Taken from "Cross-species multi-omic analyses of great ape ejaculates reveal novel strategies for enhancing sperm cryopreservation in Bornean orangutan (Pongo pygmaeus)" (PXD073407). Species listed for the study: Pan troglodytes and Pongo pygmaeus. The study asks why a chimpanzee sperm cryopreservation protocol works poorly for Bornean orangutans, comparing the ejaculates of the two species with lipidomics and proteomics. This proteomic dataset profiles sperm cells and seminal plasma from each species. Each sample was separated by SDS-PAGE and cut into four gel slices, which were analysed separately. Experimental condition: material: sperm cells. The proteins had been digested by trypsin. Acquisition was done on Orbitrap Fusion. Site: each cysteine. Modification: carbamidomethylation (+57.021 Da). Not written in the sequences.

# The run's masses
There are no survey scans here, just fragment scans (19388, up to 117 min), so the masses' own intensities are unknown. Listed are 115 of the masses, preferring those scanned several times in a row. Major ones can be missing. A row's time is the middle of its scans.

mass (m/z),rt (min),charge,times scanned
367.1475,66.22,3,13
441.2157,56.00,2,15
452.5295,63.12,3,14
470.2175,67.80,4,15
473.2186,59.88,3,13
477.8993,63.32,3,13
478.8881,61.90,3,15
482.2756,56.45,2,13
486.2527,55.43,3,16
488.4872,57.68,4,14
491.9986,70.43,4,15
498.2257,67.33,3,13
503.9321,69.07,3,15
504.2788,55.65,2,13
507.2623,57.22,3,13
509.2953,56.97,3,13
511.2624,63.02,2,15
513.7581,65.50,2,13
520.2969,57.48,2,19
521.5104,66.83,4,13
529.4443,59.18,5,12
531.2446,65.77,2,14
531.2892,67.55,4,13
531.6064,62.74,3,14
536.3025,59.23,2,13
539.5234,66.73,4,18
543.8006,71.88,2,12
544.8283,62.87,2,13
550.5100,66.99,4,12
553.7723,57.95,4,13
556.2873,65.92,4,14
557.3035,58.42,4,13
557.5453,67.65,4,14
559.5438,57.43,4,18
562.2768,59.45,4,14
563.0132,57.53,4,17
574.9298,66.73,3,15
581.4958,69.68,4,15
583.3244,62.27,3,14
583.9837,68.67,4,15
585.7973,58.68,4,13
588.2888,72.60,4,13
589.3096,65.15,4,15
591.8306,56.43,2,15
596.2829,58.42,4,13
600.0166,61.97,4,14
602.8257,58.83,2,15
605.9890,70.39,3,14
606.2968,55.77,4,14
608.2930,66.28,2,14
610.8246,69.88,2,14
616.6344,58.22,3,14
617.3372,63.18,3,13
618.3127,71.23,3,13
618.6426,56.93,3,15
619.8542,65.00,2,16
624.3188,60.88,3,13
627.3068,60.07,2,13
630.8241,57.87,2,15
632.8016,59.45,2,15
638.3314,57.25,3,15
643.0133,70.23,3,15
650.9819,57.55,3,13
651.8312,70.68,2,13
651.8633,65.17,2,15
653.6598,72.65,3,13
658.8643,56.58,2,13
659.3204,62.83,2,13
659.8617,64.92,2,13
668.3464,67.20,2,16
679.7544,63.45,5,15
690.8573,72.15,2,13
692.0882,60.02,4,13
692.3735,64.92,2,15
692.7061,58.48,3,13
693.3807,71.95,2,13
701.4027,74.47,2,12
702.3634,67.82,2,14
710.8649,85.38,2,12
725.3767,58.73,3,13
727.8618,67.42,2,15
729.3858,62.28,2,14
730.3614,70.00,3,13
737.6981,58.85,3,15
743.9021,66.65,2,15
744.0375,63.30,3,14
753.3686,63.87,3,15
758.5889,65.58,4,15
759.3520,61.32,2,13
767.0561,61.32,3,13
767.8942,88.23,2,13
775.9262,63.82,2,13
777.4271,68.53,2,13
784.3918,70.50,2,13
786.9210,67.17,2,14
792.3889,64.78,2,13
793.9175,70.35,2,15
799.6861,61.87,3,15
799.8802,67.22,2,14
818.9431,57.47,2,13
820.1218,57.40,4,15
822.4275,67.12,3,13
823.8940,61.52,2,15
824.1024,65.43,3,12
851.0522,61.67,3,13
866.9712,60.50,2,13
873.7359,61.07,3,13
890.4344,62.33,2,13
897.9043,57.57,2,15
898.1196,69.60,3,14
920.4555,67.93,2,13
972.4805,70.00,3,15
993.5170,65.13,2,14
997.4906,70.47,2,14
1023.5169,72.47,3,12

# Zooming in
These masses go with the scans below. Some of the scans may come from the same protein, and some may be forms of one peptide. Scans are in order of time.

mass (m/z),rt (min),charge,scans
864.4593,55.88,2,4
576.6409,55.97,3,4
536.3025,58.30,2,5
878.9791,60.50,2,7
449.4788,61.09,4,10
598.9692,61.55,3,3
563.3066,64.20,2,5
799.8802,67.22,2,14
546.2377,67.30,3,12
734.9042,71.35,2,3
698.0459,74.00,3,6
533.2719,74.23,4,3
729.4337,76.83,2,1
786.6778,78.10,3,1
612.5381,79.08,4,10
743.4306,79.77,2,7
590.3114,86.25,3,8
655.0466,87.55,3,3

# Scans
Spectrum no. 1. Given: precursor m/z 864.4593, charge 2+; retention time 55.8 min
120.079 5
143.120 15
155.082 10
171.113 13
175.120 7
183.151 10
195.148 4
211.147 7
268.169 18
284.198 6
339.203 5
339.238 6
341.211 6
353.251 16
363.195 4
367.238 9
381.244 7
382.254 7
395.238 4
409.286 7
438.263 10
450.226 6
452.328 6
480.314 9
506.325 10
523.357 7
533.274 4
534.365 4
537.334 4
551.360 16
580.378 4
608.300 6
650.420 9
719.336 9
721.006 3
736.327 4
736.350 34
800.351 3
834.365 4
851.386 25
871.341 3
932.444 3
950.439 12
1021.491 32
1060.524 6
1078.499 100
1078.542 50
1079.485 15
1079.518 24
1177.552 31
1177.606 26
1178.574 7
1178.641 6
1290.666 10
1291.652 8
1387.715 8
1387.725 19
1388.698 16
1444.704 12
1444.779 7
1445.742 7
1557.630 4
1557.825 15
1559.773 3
Peak annotations:
175.120 y1+ +R
363.195 y3+ +ST
450.226 y4+ +S
608.300 y6+ +GT
736.350 y7+ +Q
851.386 y8+ +D
950.439 y9+ +V
1021.491 y10+ +A
1078.499 y11+ +G
1290.666 y13+ +LV
1387.715 y14+ +P
1557.825 y16+ +LG
171.113 b2+ +AV
284.198 b3+ +L
438.263 b5+ +GP
551.360 b6+ +L
650.420 b7+ +V
533.274 y5-H2O+
719.336 y7-NH3+
834.365 y8-NH3+
932.444 y9-H2O+
143.120 a2+
523.357 a6+
155.082 int. GP
Likeliest peptide: AVLGPLVGAVDQGTSSTR (prob. 0.99)
Source protein: glycerol kinase (GK3, A0A2I3RI51)

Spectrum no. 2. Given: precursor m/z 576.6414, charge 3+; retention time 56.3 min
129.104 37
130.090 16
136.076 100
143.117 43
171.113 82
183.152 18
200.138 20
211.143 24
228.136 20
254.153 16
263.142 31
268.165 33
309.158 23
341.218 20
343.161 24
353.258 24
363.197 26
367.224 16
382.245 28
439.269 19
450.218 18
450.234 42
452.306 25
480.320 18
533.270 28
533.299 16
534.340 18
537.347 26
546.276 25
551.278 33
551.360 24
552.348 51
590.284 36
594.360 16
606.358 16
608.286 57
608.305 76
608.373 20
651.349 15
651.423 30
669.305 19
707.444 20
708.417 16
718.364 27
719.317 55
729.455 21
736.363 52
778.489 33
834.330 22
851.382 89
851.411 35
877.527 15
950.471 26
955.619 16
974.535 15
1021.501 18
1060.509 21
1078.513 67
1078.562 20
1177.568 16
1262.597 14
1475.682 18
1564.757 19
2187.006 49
The same neutral mass as scan 1, in a different charge state. Shared peaks include scan 1's b6+, y3+, y4+, y6+, y7+, y8+, y10+ and y11+.
Peak annotations:
363.197 y3+ +STR
450.234 y4+ +S
551.278 y5+ +T
608.305 y6+ +G
736.363 y7+ +Q
851.382 y8+ +D
950.471 y9+ +V
1021.501 y10+ +A
1078.513 y11+ +G
1177.568 y12+ +V
171.113 b2+ +AV
341.218 b4+ +LG
551.360 b6+ +PL
707.444 b8+ +VG
778.489 b9+ +A
533.270 y5-H2O+
590.284 y6-H2O+
1060.509 y11-H2O+
143.117 a2+
228.136 int. VGA
268.165 int. LGP
343.161 int. VDQ
Likeliest peptide: AVLGPLVGAVDQGTSSTR (prob. 0.99)
Source protein: glycerol kinase (GK3, A0A2I3RI51)

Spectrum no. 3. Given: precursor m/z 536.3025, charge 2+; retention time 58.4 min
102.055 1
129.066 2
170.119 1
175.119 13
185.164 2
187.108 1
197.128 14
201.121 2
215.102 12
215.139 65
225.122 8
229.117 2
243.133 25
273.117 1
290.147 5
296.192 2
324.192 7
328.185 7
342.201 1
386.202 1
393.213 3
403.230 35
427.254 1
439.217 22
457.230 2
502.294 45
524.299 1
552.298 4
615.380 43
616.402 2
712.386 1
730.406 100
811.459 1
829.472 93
Peak annotations:
175.119 y1+ +R
290.147 y2+ +D
403.230 y3+ +L
502.294 y4+ +V
615.380 y5+ +L
730.406 y6+ +D
829.472 y7+ +V
243.133 b2+ +EI
342.201 b3+ +V
457.230 b4+ +D
273.117 y2-NH3+
386.202 y3-NH3+
712.386 y6-H2O+
811.459 y7-H2O+
225.122 b2-H2O+
324.192 b3-H2O+
439.217 b4-H2O+
552.298 b5-H2O+
102.055 a1+
215.139 a2+
187.108 int. VD-CO
201.121 int. DL-CO
215.102 int. VD
229.117 int. DL
328.185 int. IVD
427.254 int. VDLV
Likeliest peptide: EIVDLVLDR (prob. 0.99)
Source protein: a variant or close relative of Tubulin alpha-1A chain (TUBA1A, A5A6J1)

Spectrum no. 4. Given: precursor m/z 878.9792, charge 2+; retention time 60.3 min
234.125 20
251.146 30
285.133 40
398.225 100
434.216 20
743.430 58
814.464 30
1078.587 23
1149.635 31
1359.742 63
Peak annotations:
434.216 y4+
743.430 y7+ +PVI
814.464 y8+ +A
1078.587 y10+ +TY
1149.635 y11+ +A
1359.742 y13+ +PL
251.146 b2+ +IH
398.225 b3+ +F
285.133 int. HF
Likeliest peptide: IHFPLATYAPVISAEK (prob. 0.90)
Source protein: Tubulin alpha-1A chain (TUBA1A, A5A6J1) (or a close relative)

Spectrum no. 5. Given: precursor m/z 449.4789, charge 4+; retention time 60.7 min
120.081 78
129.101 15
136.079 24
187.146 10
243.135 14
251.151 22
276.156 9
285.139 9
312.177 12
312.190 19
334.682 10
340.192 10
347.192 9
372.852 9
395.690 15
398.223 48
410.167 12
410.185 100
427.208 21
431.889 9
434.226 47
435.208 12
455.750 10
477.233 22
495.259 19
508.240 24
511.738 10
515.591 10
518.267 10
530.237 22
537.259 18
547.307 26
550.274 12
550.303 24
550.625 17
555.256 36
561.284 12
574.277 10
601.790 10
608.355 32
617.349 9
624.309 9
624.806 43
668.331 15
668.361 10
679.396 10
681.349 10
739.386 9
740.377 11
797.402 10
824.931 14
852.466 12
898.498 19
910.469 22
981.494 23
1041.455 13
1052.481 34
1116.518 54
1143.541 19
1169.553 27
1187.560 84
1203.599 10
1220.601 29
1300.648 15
Peak annotations: no ion series assigned
Likeliest peptide: no reliable match

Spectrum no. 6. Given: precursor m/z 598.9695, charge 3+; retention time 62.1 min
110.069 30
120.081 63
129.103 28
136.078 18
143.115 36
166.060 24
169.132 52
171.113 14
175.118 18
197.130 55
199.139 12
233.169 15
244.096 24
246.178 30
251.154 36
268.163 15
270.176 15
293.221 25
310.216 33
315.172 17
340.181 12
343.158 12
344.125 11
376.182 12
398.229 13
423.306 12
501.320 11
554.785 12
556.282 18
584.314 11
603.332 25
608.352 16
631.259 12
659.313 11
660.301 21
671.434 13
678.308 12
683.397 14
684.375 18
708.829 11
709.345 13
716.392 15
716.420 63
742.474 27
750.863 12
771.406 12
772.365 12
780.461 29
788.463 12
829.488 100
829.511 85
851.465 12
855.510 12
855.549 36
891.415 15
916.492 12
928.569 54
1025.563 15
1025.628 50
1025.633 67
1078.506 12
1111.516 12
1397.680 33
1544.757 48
Peak annotations: no ion series assigned
Likeliest peptide: none found

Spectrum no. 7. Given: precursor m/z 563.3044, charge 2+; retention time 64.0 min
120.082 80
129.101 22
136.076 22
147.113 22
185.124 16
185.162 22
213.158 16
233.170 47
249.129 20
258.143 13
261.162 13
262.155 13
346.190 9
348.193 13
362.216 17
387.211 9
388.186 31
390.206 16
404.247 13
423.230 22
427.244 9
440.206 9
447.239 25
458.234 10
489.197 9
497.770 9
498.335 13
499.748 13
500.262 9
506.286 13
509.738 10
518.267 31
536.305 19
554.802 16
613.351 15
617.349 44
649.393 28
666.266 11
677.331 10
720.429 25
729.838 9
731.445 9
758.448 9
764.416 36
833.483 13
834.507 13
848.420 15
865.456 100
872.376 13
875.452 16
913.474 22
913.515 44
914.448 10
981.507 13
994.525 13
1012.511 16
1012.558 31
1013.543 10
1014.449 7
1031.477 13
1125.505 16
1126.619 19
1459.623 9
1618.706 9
Peak annotations:
147.113 y1+ +K
447.239 y4+ +GWG
518.267 y5+ +A
617.349 y6+ +V
764.416 y7+ +F
865.456 y8+ +T
1012.511 y9+ +F
261.162 b2+ +IF
129.101 y1-H2O+
848.420 y8-NH3+
994.525 y9-H2O+
497.770 y9-H2O++
554.802 p-NH3++
348.193 int. TFV
120.082 immonium F
Likeliest peptide: IFTFVAGWGK (prob. 0.99)
Source protein: AQP7 isoform 4 (CK820_G0014669, A0A2J8QSZ6)

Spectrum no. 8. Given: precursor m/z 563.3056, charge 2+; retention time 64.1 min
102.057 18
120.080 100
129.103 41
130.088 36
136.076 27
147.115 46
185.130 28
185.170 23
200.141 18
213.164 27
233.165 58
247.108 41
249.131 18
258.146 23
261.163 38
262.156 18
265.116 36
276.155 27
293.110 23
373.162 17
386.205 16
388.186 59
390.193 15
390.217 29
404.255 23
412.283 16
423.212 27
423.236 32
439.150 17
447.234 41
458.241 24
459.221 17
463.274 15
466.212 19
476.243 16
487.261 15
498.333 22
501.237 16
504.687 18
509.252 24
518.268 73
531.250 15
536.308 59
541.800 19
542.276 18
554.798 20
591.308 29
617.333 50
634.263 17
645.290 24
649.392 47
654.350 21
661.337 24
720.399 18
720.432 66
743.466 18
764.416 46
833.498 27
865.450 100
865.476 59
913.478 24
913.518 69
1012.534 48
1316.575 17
The same precursor as scan 7 and at about the same time. Recurring here: scan 7's b2+, y1+, y4+, y5+, y7+, y8+ and y9+.
Peak annotations:
147.115 y1+ +K
390.217 y3+ +WG
447.234 y4+ +G
518.268 y5+ +A
617.333 y6+ +V
764.416 y7+ +F
865.450 y8+ +T
1012.534 y9+ +F
261.163 b2+ +IF
129.103 y1-H2O+
130.088 y1-NH3+
501.237 y5-NH3+
233.165 a2+
554.798 p-NH3++
120.080 immonium F
Likeliest peptide: IFTFVAGWGK (prob. 0.99)
Source protein: AQP7 isoform 4 (CK820_G0014669, A0A2J8QSZ6)

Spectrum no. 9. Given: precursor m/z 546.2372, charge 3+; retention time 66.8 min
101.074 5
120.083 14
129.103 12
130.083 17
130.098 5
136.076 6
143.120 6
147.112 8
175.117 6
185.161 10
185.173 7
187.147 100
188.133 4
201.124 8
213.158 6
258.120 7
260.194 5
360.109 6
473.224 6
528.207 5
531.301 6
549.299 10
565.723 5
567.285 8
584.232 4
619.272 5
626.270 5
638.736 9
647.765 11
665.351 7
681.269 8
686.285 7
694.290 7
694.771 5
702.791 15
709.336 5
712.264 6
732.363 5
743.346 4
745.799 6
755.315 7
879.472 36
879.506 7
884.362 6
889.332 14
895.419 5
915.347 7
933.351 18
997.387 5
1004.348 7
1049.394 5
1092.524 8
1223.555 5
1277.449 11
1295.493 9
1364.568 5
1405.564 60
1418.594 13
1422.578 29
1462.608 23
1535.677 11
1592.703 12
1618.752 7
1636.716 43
Peak annotations:
147.112 y1+ +K
549.299 y5+
709.336 y6+ +C
895.419 y7+ +W
647.765 y10++ +FVD[Cation:Ca]
1422.578 y11+ +Q
1535.677 y12+ +I
129.103 y1-H2O+
531.301 y5-H2O+
565.723 y9-NH3++
1405.564 y11-NH3+
702.791 y11-H2O++
187.147 a2+
1636.716 p+
120.083 immonium F
Likeliest peptide: TIQFVDWCPTGFK and a calcium ion in place of two protons (+37.947 Da), position not fixed by the fragments (prob. 0.90)
Source protein: Tubulin alpha-1A chain (TUBA1A, A5A6J1)

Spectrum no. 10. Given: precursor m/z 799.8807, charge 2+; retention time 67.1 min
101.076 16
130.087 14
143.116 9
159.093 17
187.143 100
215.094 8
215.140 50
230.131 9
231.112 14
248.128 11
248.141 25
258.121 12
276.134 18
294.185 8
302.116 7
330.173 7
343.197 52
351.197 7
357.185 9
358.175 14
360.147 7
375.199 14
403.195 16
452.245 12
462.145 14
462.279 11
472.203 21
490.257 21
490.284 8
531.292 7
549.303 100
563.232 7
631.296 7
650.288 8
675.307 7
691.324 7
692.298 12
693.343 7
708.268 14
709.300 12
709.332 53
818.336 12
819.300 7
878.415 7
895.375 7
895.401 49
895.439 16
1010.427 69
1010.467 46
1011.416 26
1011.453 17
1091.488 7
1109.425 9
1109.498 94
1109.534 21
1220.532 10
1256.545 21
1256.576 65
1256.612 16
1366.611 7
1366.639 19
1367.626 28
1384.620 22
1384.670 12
Compared with scan 9, the neutral mass is about 37.94 Da lighter. The peaks in common include scan 9's y5+, y6+ and y7+. Shifted by that mass: that scan's y11+ to 1384.620.
Peak annotations:
294.185 y2+ +FK
351.197 y3+ +G
452.245 y4+ +T
549.303 y5+ +P
709.332 y6+ +C
895.401 y7+ +W
1010.427 y8+ +D
1109.498 y9+ +V
1256.576 y10+ +F
1384.620 y11+ +Q
215.140 b2+ +TI
343.197 b3+ +Q
490.257 b4+ +F
130.087 y1-NH3+
531.292 y5-H2O+
691.324 y6-H2O+
692.298 y6-NH3+
1091.488 y9-H2O+
1366.639 y11-H2O+
1367.626 y11-NH3+
187.143 a2+
276.134 int. QF
375.199 int. QFV
403.195 int. PTGF
159.093 immonium W
Likeliest peptide: TIQFVDWCPTGFK (prob. 0.99)
Source protein: Tubulin alpha-1A chain (TUBA1A, A5A6J1)

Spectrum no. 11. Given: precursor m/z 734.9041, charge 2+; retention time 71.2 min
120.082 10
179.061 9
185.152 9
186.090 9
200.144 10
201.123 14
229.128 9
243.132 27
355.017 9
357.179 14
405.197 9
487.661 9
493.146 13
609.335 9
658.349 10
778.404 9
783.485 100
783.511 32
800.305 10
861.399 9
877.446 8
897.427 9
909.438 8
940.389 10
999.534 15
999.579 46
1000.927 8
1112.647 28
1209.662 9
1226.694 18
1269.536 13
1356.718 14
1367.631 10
Peak annotations:
783.485 y6+
999.579 y8+ +TD
1112.647 y9+ +I
1226.694 y10+ +N
243.132 b2+ +LE
357.179 b3+ +N
1209.662 y10-NH3+
Likeliest peptide: LENITDPVWLLR (prob. 0.90)
Source protein: TCP11 isoform 11 (CK820_G0007049, A0A2J8NYW7)

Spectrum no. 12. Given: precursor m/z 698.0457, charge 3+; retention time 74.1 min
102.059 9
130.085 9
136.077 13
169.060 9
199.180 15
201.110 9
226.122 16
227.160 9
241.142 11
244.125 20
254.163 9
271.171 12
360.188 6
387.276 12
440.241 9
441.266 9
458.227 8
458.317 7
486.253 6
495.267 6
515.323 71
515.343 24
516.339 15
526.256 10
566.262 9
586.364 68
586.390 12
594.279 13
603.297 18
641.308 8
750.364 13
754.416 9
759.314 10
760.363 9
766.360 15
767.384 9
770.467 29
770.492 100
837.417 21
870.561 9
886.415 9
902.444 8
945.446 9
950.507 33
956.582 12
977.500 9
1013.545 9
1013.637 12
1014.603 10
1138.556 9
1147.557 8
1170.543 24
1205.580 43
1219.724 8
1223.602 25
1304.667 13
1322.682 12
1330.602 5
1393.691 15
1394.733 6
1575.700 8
Peak annotations:
387.276 y3+ +VIR
458.317 y4+ +A
515.323 y5+ +G
586.364 y6+ +A
770.492 y8+ +AI
956.582 y10+ +SV
244.125 b2+ +DK
837.417 b7+
950.507 b8+ +L
1223.602 b11+ +EGS
1322.682 b12+ +V
1393.691 b13+ +A
271.171 y2-NH3+
226.122 b2-H2O+
1205.580 b11-H2O+
603.297 b11-H2O++
1304.667 b12-H2O+
136.077 immonium Y
Likeliest peptide: DKPVYYALEGSVAIAGAVIR (prob. 0.99)
Source protein: glycerol kinase (GK3, A0A2I3RI51)

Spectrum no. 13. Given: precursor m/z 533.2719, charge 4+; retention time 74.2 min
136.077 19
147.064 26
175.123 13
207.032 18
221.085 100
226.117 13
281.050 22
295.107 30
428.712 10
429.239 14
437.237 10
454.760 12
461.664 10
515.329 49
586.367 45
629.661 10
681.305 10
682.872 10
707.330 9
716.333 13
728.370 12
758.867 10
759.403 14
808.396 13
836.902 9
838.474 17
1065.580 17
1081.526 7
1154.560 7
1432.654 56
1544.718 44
Peak annotations:
515.329 y5+
586.367 y6+ +A
682.872 y14++
716.333 b13++
1544.718 b14+ +I
808.396 b15++ +A
836.902 b16++ +G
226.117 b2-H2O+
707.330 b13-H2O++
136.077 immonium Y
Likeliest peptide: DKPVYYALEGSVAIAGAVIR and a calcium ion in place of two protons (+37.947 Da), position not fixed by the fragments (prob. 0.40)
Source protein: glycerol kinase (GK3, A0A2I3RI51), if the peptide is right

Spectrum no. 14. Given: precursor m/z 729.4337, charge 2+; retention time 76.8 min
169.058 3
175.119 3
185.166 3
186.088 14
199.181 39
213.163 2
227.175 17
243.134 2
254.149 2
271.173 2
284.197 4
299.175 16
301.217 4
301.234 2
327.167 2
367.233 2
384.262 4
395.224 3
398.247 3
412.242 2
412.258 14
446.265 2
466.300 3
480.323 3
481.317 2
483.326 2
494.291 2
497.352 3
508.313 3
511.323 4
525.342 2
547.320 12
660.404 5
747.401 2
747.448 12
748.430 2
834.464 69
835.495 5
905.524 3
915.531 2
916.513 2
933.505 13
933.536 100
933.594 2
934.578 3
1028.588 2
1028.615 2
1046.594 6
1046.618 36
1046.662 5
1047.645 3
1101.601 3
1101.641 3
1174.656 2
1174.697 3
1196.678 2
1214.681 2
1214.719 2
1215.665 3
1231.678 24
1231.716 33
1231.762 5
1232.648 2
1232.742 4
Peak annotations:
175.119 y1+ +R
446.265 y4+ +ASL
547.320 y5+ +T
660.404 y6+ +I
747.448 y7+ +S
834.464 y8+ +S
933.536 y9+ +V
1046.618 y10+ +I
1174.697 y11+ +Q
1231.716 y12+ +G
227.175 b2+ +LI
284.197 b3+ +G
412.258 b4+ +Q
525.342 b5+ +I
271.173 y2-NH3+
915.531 y9-H2O+
916.513 y9-NH3+
1028.615 y10-H2O+
1214.681 y12-NH3+
395.224 b4-NH3+
508.313 b5-NH3+
199.181 a2+
384.262 a4+
186.088 int. GQ
Likeliest peptide: LIGQIVSSITASLR (prob. 0.99)
Source protein: Tubulin alpha-1A chain (TUBA1A, A5A6J1)

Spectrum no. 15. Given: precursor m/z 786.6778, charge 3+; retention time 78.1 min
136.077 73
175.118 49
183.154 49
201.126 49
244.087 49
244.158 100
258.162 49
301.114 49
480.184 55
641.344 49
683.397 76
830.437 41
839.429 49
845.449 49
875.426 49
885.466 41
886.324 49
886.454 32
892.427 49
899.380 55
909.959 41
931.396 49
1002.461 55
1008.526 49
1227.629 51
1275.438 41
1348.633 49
Peak annotations: no ion series assigned
Likeliest peptide: no reliable match

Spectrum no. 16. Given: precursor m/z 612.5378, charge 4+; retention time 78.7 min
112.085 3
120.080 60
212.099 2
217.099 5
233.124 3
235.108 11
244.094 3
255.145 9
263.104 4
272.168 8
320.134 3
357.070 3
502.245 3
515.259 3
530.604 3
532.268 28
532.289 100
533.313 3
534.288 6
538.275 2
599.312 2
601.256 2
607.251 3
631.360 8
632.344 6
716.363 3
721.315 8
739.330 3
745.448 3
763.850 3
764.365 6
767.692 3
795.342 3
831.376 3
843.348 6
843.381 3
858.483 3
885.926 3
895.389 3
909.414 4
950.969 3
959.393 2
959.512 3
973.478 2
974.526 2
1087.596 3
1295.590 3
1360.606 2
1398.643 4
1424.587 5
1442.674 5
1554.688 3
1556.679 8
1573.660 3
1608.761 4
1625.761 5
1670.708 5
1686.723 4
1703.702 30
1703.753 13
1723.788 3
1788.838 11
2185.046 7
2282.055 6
Peak annotations:
272.168 y2+ +PR
532.289 y4+ +PY
631.360 y5+ +V
858.483 y7+ +NL
959.512 y8+ +T
1087.596 y9+ +Q
2185.046 y19+
263.104 b2+ +FD
1360.606 b12+
1703.753 b15+ +QTN
255.145 y2-NH3+
515.259 y4-NH3+
2282.055 y20-H2O+
601.256 b6-NH3+
1686.723 b15-NH3+
235.108 a2+
244.094 int. DGA
120.080 immonium F
Likeliest peptide: FDGALNVDLTEFQTNLVPYPR, carrying a potassium ion in place of a proton (+37.956 Da) at an undetermined site (prob. 0.40)
Source protein: Tubulin alpha-1A chain (TUBA1A, A5A6J1) (or a close relative), if the peptide is right

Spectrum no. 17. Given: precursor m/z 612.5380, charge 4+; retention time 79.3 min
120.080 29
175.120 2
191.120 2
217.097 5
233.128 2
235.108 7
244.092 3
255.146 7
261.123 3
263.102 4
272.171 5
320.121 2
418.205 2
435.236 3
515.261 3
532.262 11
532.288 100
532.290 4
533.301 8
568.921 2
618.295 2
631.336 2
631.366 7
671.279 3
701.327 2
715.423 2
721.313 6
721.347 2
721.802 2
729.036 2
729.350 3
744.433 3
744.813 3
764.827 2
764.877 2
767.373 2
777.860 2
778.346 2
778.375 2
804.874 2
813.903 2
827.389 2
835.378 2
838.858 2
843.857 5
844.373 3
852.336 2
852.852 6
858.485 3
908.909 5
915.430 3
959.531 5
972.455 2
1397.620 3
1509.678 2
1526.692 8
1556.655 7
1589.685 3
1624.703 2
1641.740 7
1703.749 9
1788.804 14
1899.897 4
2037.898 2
Peak annotations:
175.120 y1+ +R
272.171 y2+ +P
435.236 y3+ +Y
532.288 y4+ +P
631.366 y5+ +V
744.433 y6+ +L
858.485 y7+ +N
959.531 y8+ +T
701.327 y11++ +E[Cation:Ca]FQ
915.430 y15++
972.455 y16++ +N
263.102 b2+ +FD
320.121 b3+ +G
618.295 b6+ +ALN
1589.685 b14+
1703.749 b15+ +N
255.146 y2-NH3+
418.205 y3-NH3+
515.261 y4-NH3+
235.108 a2+
233.128 int. PY-CO
244.092 int. DGA
261.123 int. PY
120.080 immonium F
Likeliest peptide: FDGALNVDLTEFQTNLVPYPR and a calcium ion in place of two protons (+37.947 Da), position not fixed by the fragments (prob. 0.90)
Source protein: Tubulin alpha-1A chain (TUBA1A, A5A6J1) (or a close relative)

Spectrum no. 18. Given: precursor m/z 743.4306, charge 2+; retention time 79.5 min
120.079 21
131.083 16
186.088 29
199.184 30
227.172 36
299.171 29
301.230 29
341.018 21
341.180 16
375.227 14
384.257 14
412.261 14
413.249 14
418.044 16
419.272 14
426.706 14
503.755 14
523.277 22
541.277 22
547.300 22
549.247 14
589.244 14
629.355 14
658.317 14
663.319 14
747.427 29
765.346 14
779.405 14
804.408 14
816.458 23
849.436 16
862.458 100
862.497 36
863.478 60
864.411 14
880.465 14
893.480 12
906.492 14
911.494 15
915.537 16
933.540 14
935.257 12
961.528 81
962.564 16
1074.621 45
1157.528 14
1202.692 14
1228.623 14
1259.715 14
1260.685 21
Peak annotations:
747.427 y7+
862.458 y8+ +S[Formyl]
961.528 y9+ +V
1074.621 y10+ +I
1202.692 y11+ +Q
1259.715 y12+ +G
227.172 b2+ +LI
412.261 b4+ +GQ
199.184 a2+
299.171 int. IGQ
Likeliest peptide: LIGQIVS[Formyl]SITASLR (prob. 0.30)
Source protein: Tubulin alpha-1A chain (TUBA1A, A5A6J1), if the peptide is right

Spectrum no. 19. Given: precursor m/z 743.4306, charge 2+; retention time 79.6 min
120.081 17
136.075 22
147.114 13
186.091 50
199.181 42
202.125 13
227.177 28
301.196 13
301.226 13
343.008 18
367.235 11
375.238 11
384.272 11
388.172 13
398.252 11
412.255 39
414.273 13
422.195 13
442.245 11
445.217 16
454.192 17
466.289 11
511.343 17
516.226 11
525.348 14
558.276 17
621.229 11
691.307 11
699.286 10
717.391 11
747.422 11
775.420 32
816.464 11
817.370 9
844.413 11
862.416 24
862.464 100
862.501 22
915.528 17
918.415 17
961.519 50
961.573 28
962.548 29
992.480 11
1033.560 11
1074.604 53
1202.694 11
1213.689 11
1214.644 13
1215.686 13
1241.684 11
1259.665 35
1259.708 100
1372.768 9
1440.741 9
Compared with scan 14, the neutral mass is about 27.99 Da heavier. Recurring here: scan 14's b2+, b4+ and b5+. Moved by the same mass: scan 14's y8+ to 862.464, y9+ to 961.519, y10+ to 1074.604, y11+ to 1202.694, y12+ to 1259.708.
Peak annotations:
375.238 y3+ +SLR
775.420 y7+
862.464 y8+ +S
961.519 y9+ +V
1074.604 y10+ +I
1202.694 y11+ +Q
1259.708 y12+ +G
1372.768 y13+ +I
227.177 b2+ +LI
412.255 b4+ +GQ
525.348 b5+ +I
1241.684 y12-H2O+
199.181 a2+
Likeliest peptide: LIGQIVSS[Formyl]ITASLR (prob. 0.50) / LIGQIVSSIT[Formyl]ASLR (prob. 0.25)
The doubt is over which residue is modified.
Source protein: Tubulin alpha-1A chain (TUBA1A, A5A6J1), if the peptide is right

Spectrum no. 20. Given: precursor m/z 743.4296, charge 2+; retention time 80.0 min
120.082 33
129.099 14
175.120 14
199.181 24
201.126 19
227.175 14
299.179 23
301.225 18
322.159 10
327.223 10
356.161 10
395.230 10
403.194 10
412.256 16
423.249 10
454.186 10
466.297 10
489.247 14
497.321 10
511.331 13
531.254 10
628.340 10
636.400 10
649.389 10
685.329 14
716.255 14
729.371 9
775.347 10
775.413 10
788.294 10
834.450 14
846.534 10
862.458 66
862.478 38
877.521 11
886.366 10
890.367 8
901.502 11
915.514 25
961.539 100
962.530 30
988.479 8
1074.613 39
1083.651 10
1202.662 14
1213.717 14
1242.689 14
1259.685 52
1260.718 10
Peak annotations:
175.120 y1+ +R
862.458 y8+
961.539 y9+ +V
1074.613 y10+ +I
1202.662 y11+ +Q
1259.685 y12+ +G
227.175 b2+ +LI
412.256 b4+ +GQ
1242.689 y12-NH3+
395.230 b4-NH3+
199.181 a2+
Likeliest peptide: LIGQIVS[Formyl]SITASLR (prob. 0.25) / LIGQIVSS[Formyl]ITASLR (prob. 0.25) / LIGQIVSSITAS[Formyl]LR (prob. 0.25) / LIGQIVSSIT[Formyl]ASLR (prob. 0.10)
The doubt is over which residue is modified.
Source protein: Tubulin alpha-1A chain (TUBA1A, A5A6J1)

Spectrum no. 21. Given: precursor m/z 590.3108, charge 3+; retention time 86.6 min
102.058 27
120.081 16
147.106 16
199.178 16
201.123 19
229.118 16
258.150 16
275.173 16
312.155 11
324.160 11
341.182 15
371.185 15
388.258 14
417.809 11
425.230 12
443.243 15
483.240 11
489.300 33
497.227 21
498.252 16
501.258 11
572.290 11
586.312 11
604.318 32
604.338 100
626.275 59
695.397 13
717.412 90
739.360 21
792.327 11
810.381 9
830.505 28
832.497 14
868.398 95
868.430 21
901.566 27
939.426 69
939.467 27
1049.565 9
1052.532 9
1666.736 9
Peak annotations:
275.173 y2+ +QK
388.258 y3+ +I
489.300 y4+ +T
604.338 y5+ +D
717.412 y6+ +I
830.505 y7+ +L
497.227 b5+
626.275 b6+ +E
739.360 b7+ +L
868.398 b8+ +E
939.426 b9+ +A
1052.532 b10+ +L
586.312 y5-H2O+
201.123 int. ID-CO
229.118 int. ID
Likeliest peptide: DPGVQELEALIDTIQK (prob. 0.98)
Source protein: EF-hand domain-containing protein 1 (EFHC1, A0A6D2XWQ6)

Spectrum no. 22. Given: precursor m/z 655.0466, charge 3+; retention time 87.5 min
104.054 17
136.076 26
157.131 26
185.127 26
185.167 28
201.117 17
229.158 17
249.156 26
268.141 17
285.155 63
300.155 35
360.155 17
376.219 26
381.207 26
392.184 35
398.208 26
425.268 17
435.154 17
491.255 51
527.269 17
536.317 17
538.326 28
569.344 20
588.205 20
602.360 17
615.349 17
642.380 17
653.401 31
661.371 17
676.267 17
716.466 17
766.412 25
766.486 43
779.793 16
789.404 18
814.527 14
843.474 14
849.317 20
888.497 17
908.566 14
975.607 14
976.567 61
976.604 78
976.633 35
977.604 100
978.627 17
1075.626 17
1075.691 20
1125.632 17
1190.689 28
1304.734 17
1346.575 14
Peak annotations:
425.268 y3+ +IHR
976.604 y8+
538.326 y9++ +V
1190.689 y10+ +D
285.155 b3+ +NGI
888.497 b8+
381.207 b4-NH3+
392.184 int. YLD
491.255 int. VYLD
136.076 immonium Y
Likeliest peptide: NGIIVYLDVPLLDLIHR (prob. 0.90)
Source protein: Threonine synthase-like 1 (THNSL1, K7CKY3)

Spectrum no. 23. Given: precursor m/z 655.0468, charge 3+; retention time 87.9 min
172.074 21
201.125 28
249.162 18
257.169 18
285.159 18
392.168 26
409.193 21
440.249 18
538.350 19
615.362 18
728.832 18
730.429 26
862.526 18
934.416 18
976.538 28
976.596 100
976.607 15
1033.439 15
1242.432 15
Peak annotations:
538.350 y4+
976.596 y8+
172.074 b2+ +NG
285.159 b3+ +I
862.526 y7-NH3+
Likeliest peptide: NGIIVYLDVPLLDLIHR (prob. 0.90)
Source protein: Threonine synthase-like 1 (THNSL1, K7CKY3)

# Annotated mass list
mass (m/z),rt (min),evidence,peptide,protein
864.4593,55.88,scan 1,AVLGPLVGAVDQGTSSTR,GK3
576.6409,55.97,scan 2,AVLGPLVGAVDQGTSSTR,GK3
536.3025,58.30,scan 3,EIVDLVLDR,a variant or close relative of TUBA1A
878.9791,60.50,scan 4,IHFPLATYAPVISAEK,TUBA1A (or a close relative)
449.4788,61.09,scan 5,unknown,-
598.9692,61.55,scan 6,unknown,-
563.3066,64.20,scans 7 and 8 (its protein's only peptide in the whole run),IFTFVAGWGK,AQP7 isoform 4 (A0A2J8QSZ6) (rests on one peptide)
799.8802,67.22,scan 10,TIQFVDWCPTGFK,TUBA1A
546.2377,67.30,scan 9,"TIQFVDWCPTGFK and a calcium ion in place of two protons (+37.947 Da), position not fixed by the fragments",TUBA1A
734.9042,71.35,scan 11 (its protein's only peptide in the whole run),LENITDPVWLLR,TCP11 isoform 11 (A0A2J8NYW7) (rests on one peptide)
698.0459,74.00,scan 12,DKPVYYALEGSVAIAGAVIR,GK3
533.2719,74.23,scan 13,"DKPVYYALEGSVAIAGAVIR plus a calcium ion in place of two protons (+37.947 Da), site not determined (only a guess)","GK3, if the peptide is right"
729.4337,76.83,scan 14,LIGQIVSSITASLR,TUBA1A
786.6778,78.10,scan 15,unknown,-
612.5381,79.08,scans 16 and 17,FDGALNVDLTEFQTNLVPYPR with a calcium ion in place of two protons (+37.947 Da) (unlocalised),TUBA1A (or a close relative)
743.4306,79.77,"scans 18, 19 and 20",LIGQIVSS[Formyl]ITASLR (uncertain),"TUBA1A, if the peptide is right"
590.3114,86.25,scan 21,DPGVQELEALIDTIQK,EFHC1
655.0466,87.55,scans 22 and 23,NGIIVYLDVPLLDLIHR,THNSL1

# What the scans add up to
- Scans 1, 2 and 12: 2 peptides of glycerol kinase (GK3, A0A2I3RI51). These scans cover residues 7-24 and 339-358 of its 581 residues. Scan 13 may belong here too.
- Scans 3, 4, 9, 10, 14, 17 and 20: 5 peptides of Tubulin alpha-1A chain (TUBA1A, A5A6J1) or of its close relatives. Scans 16, 18 and 19 may belong here too.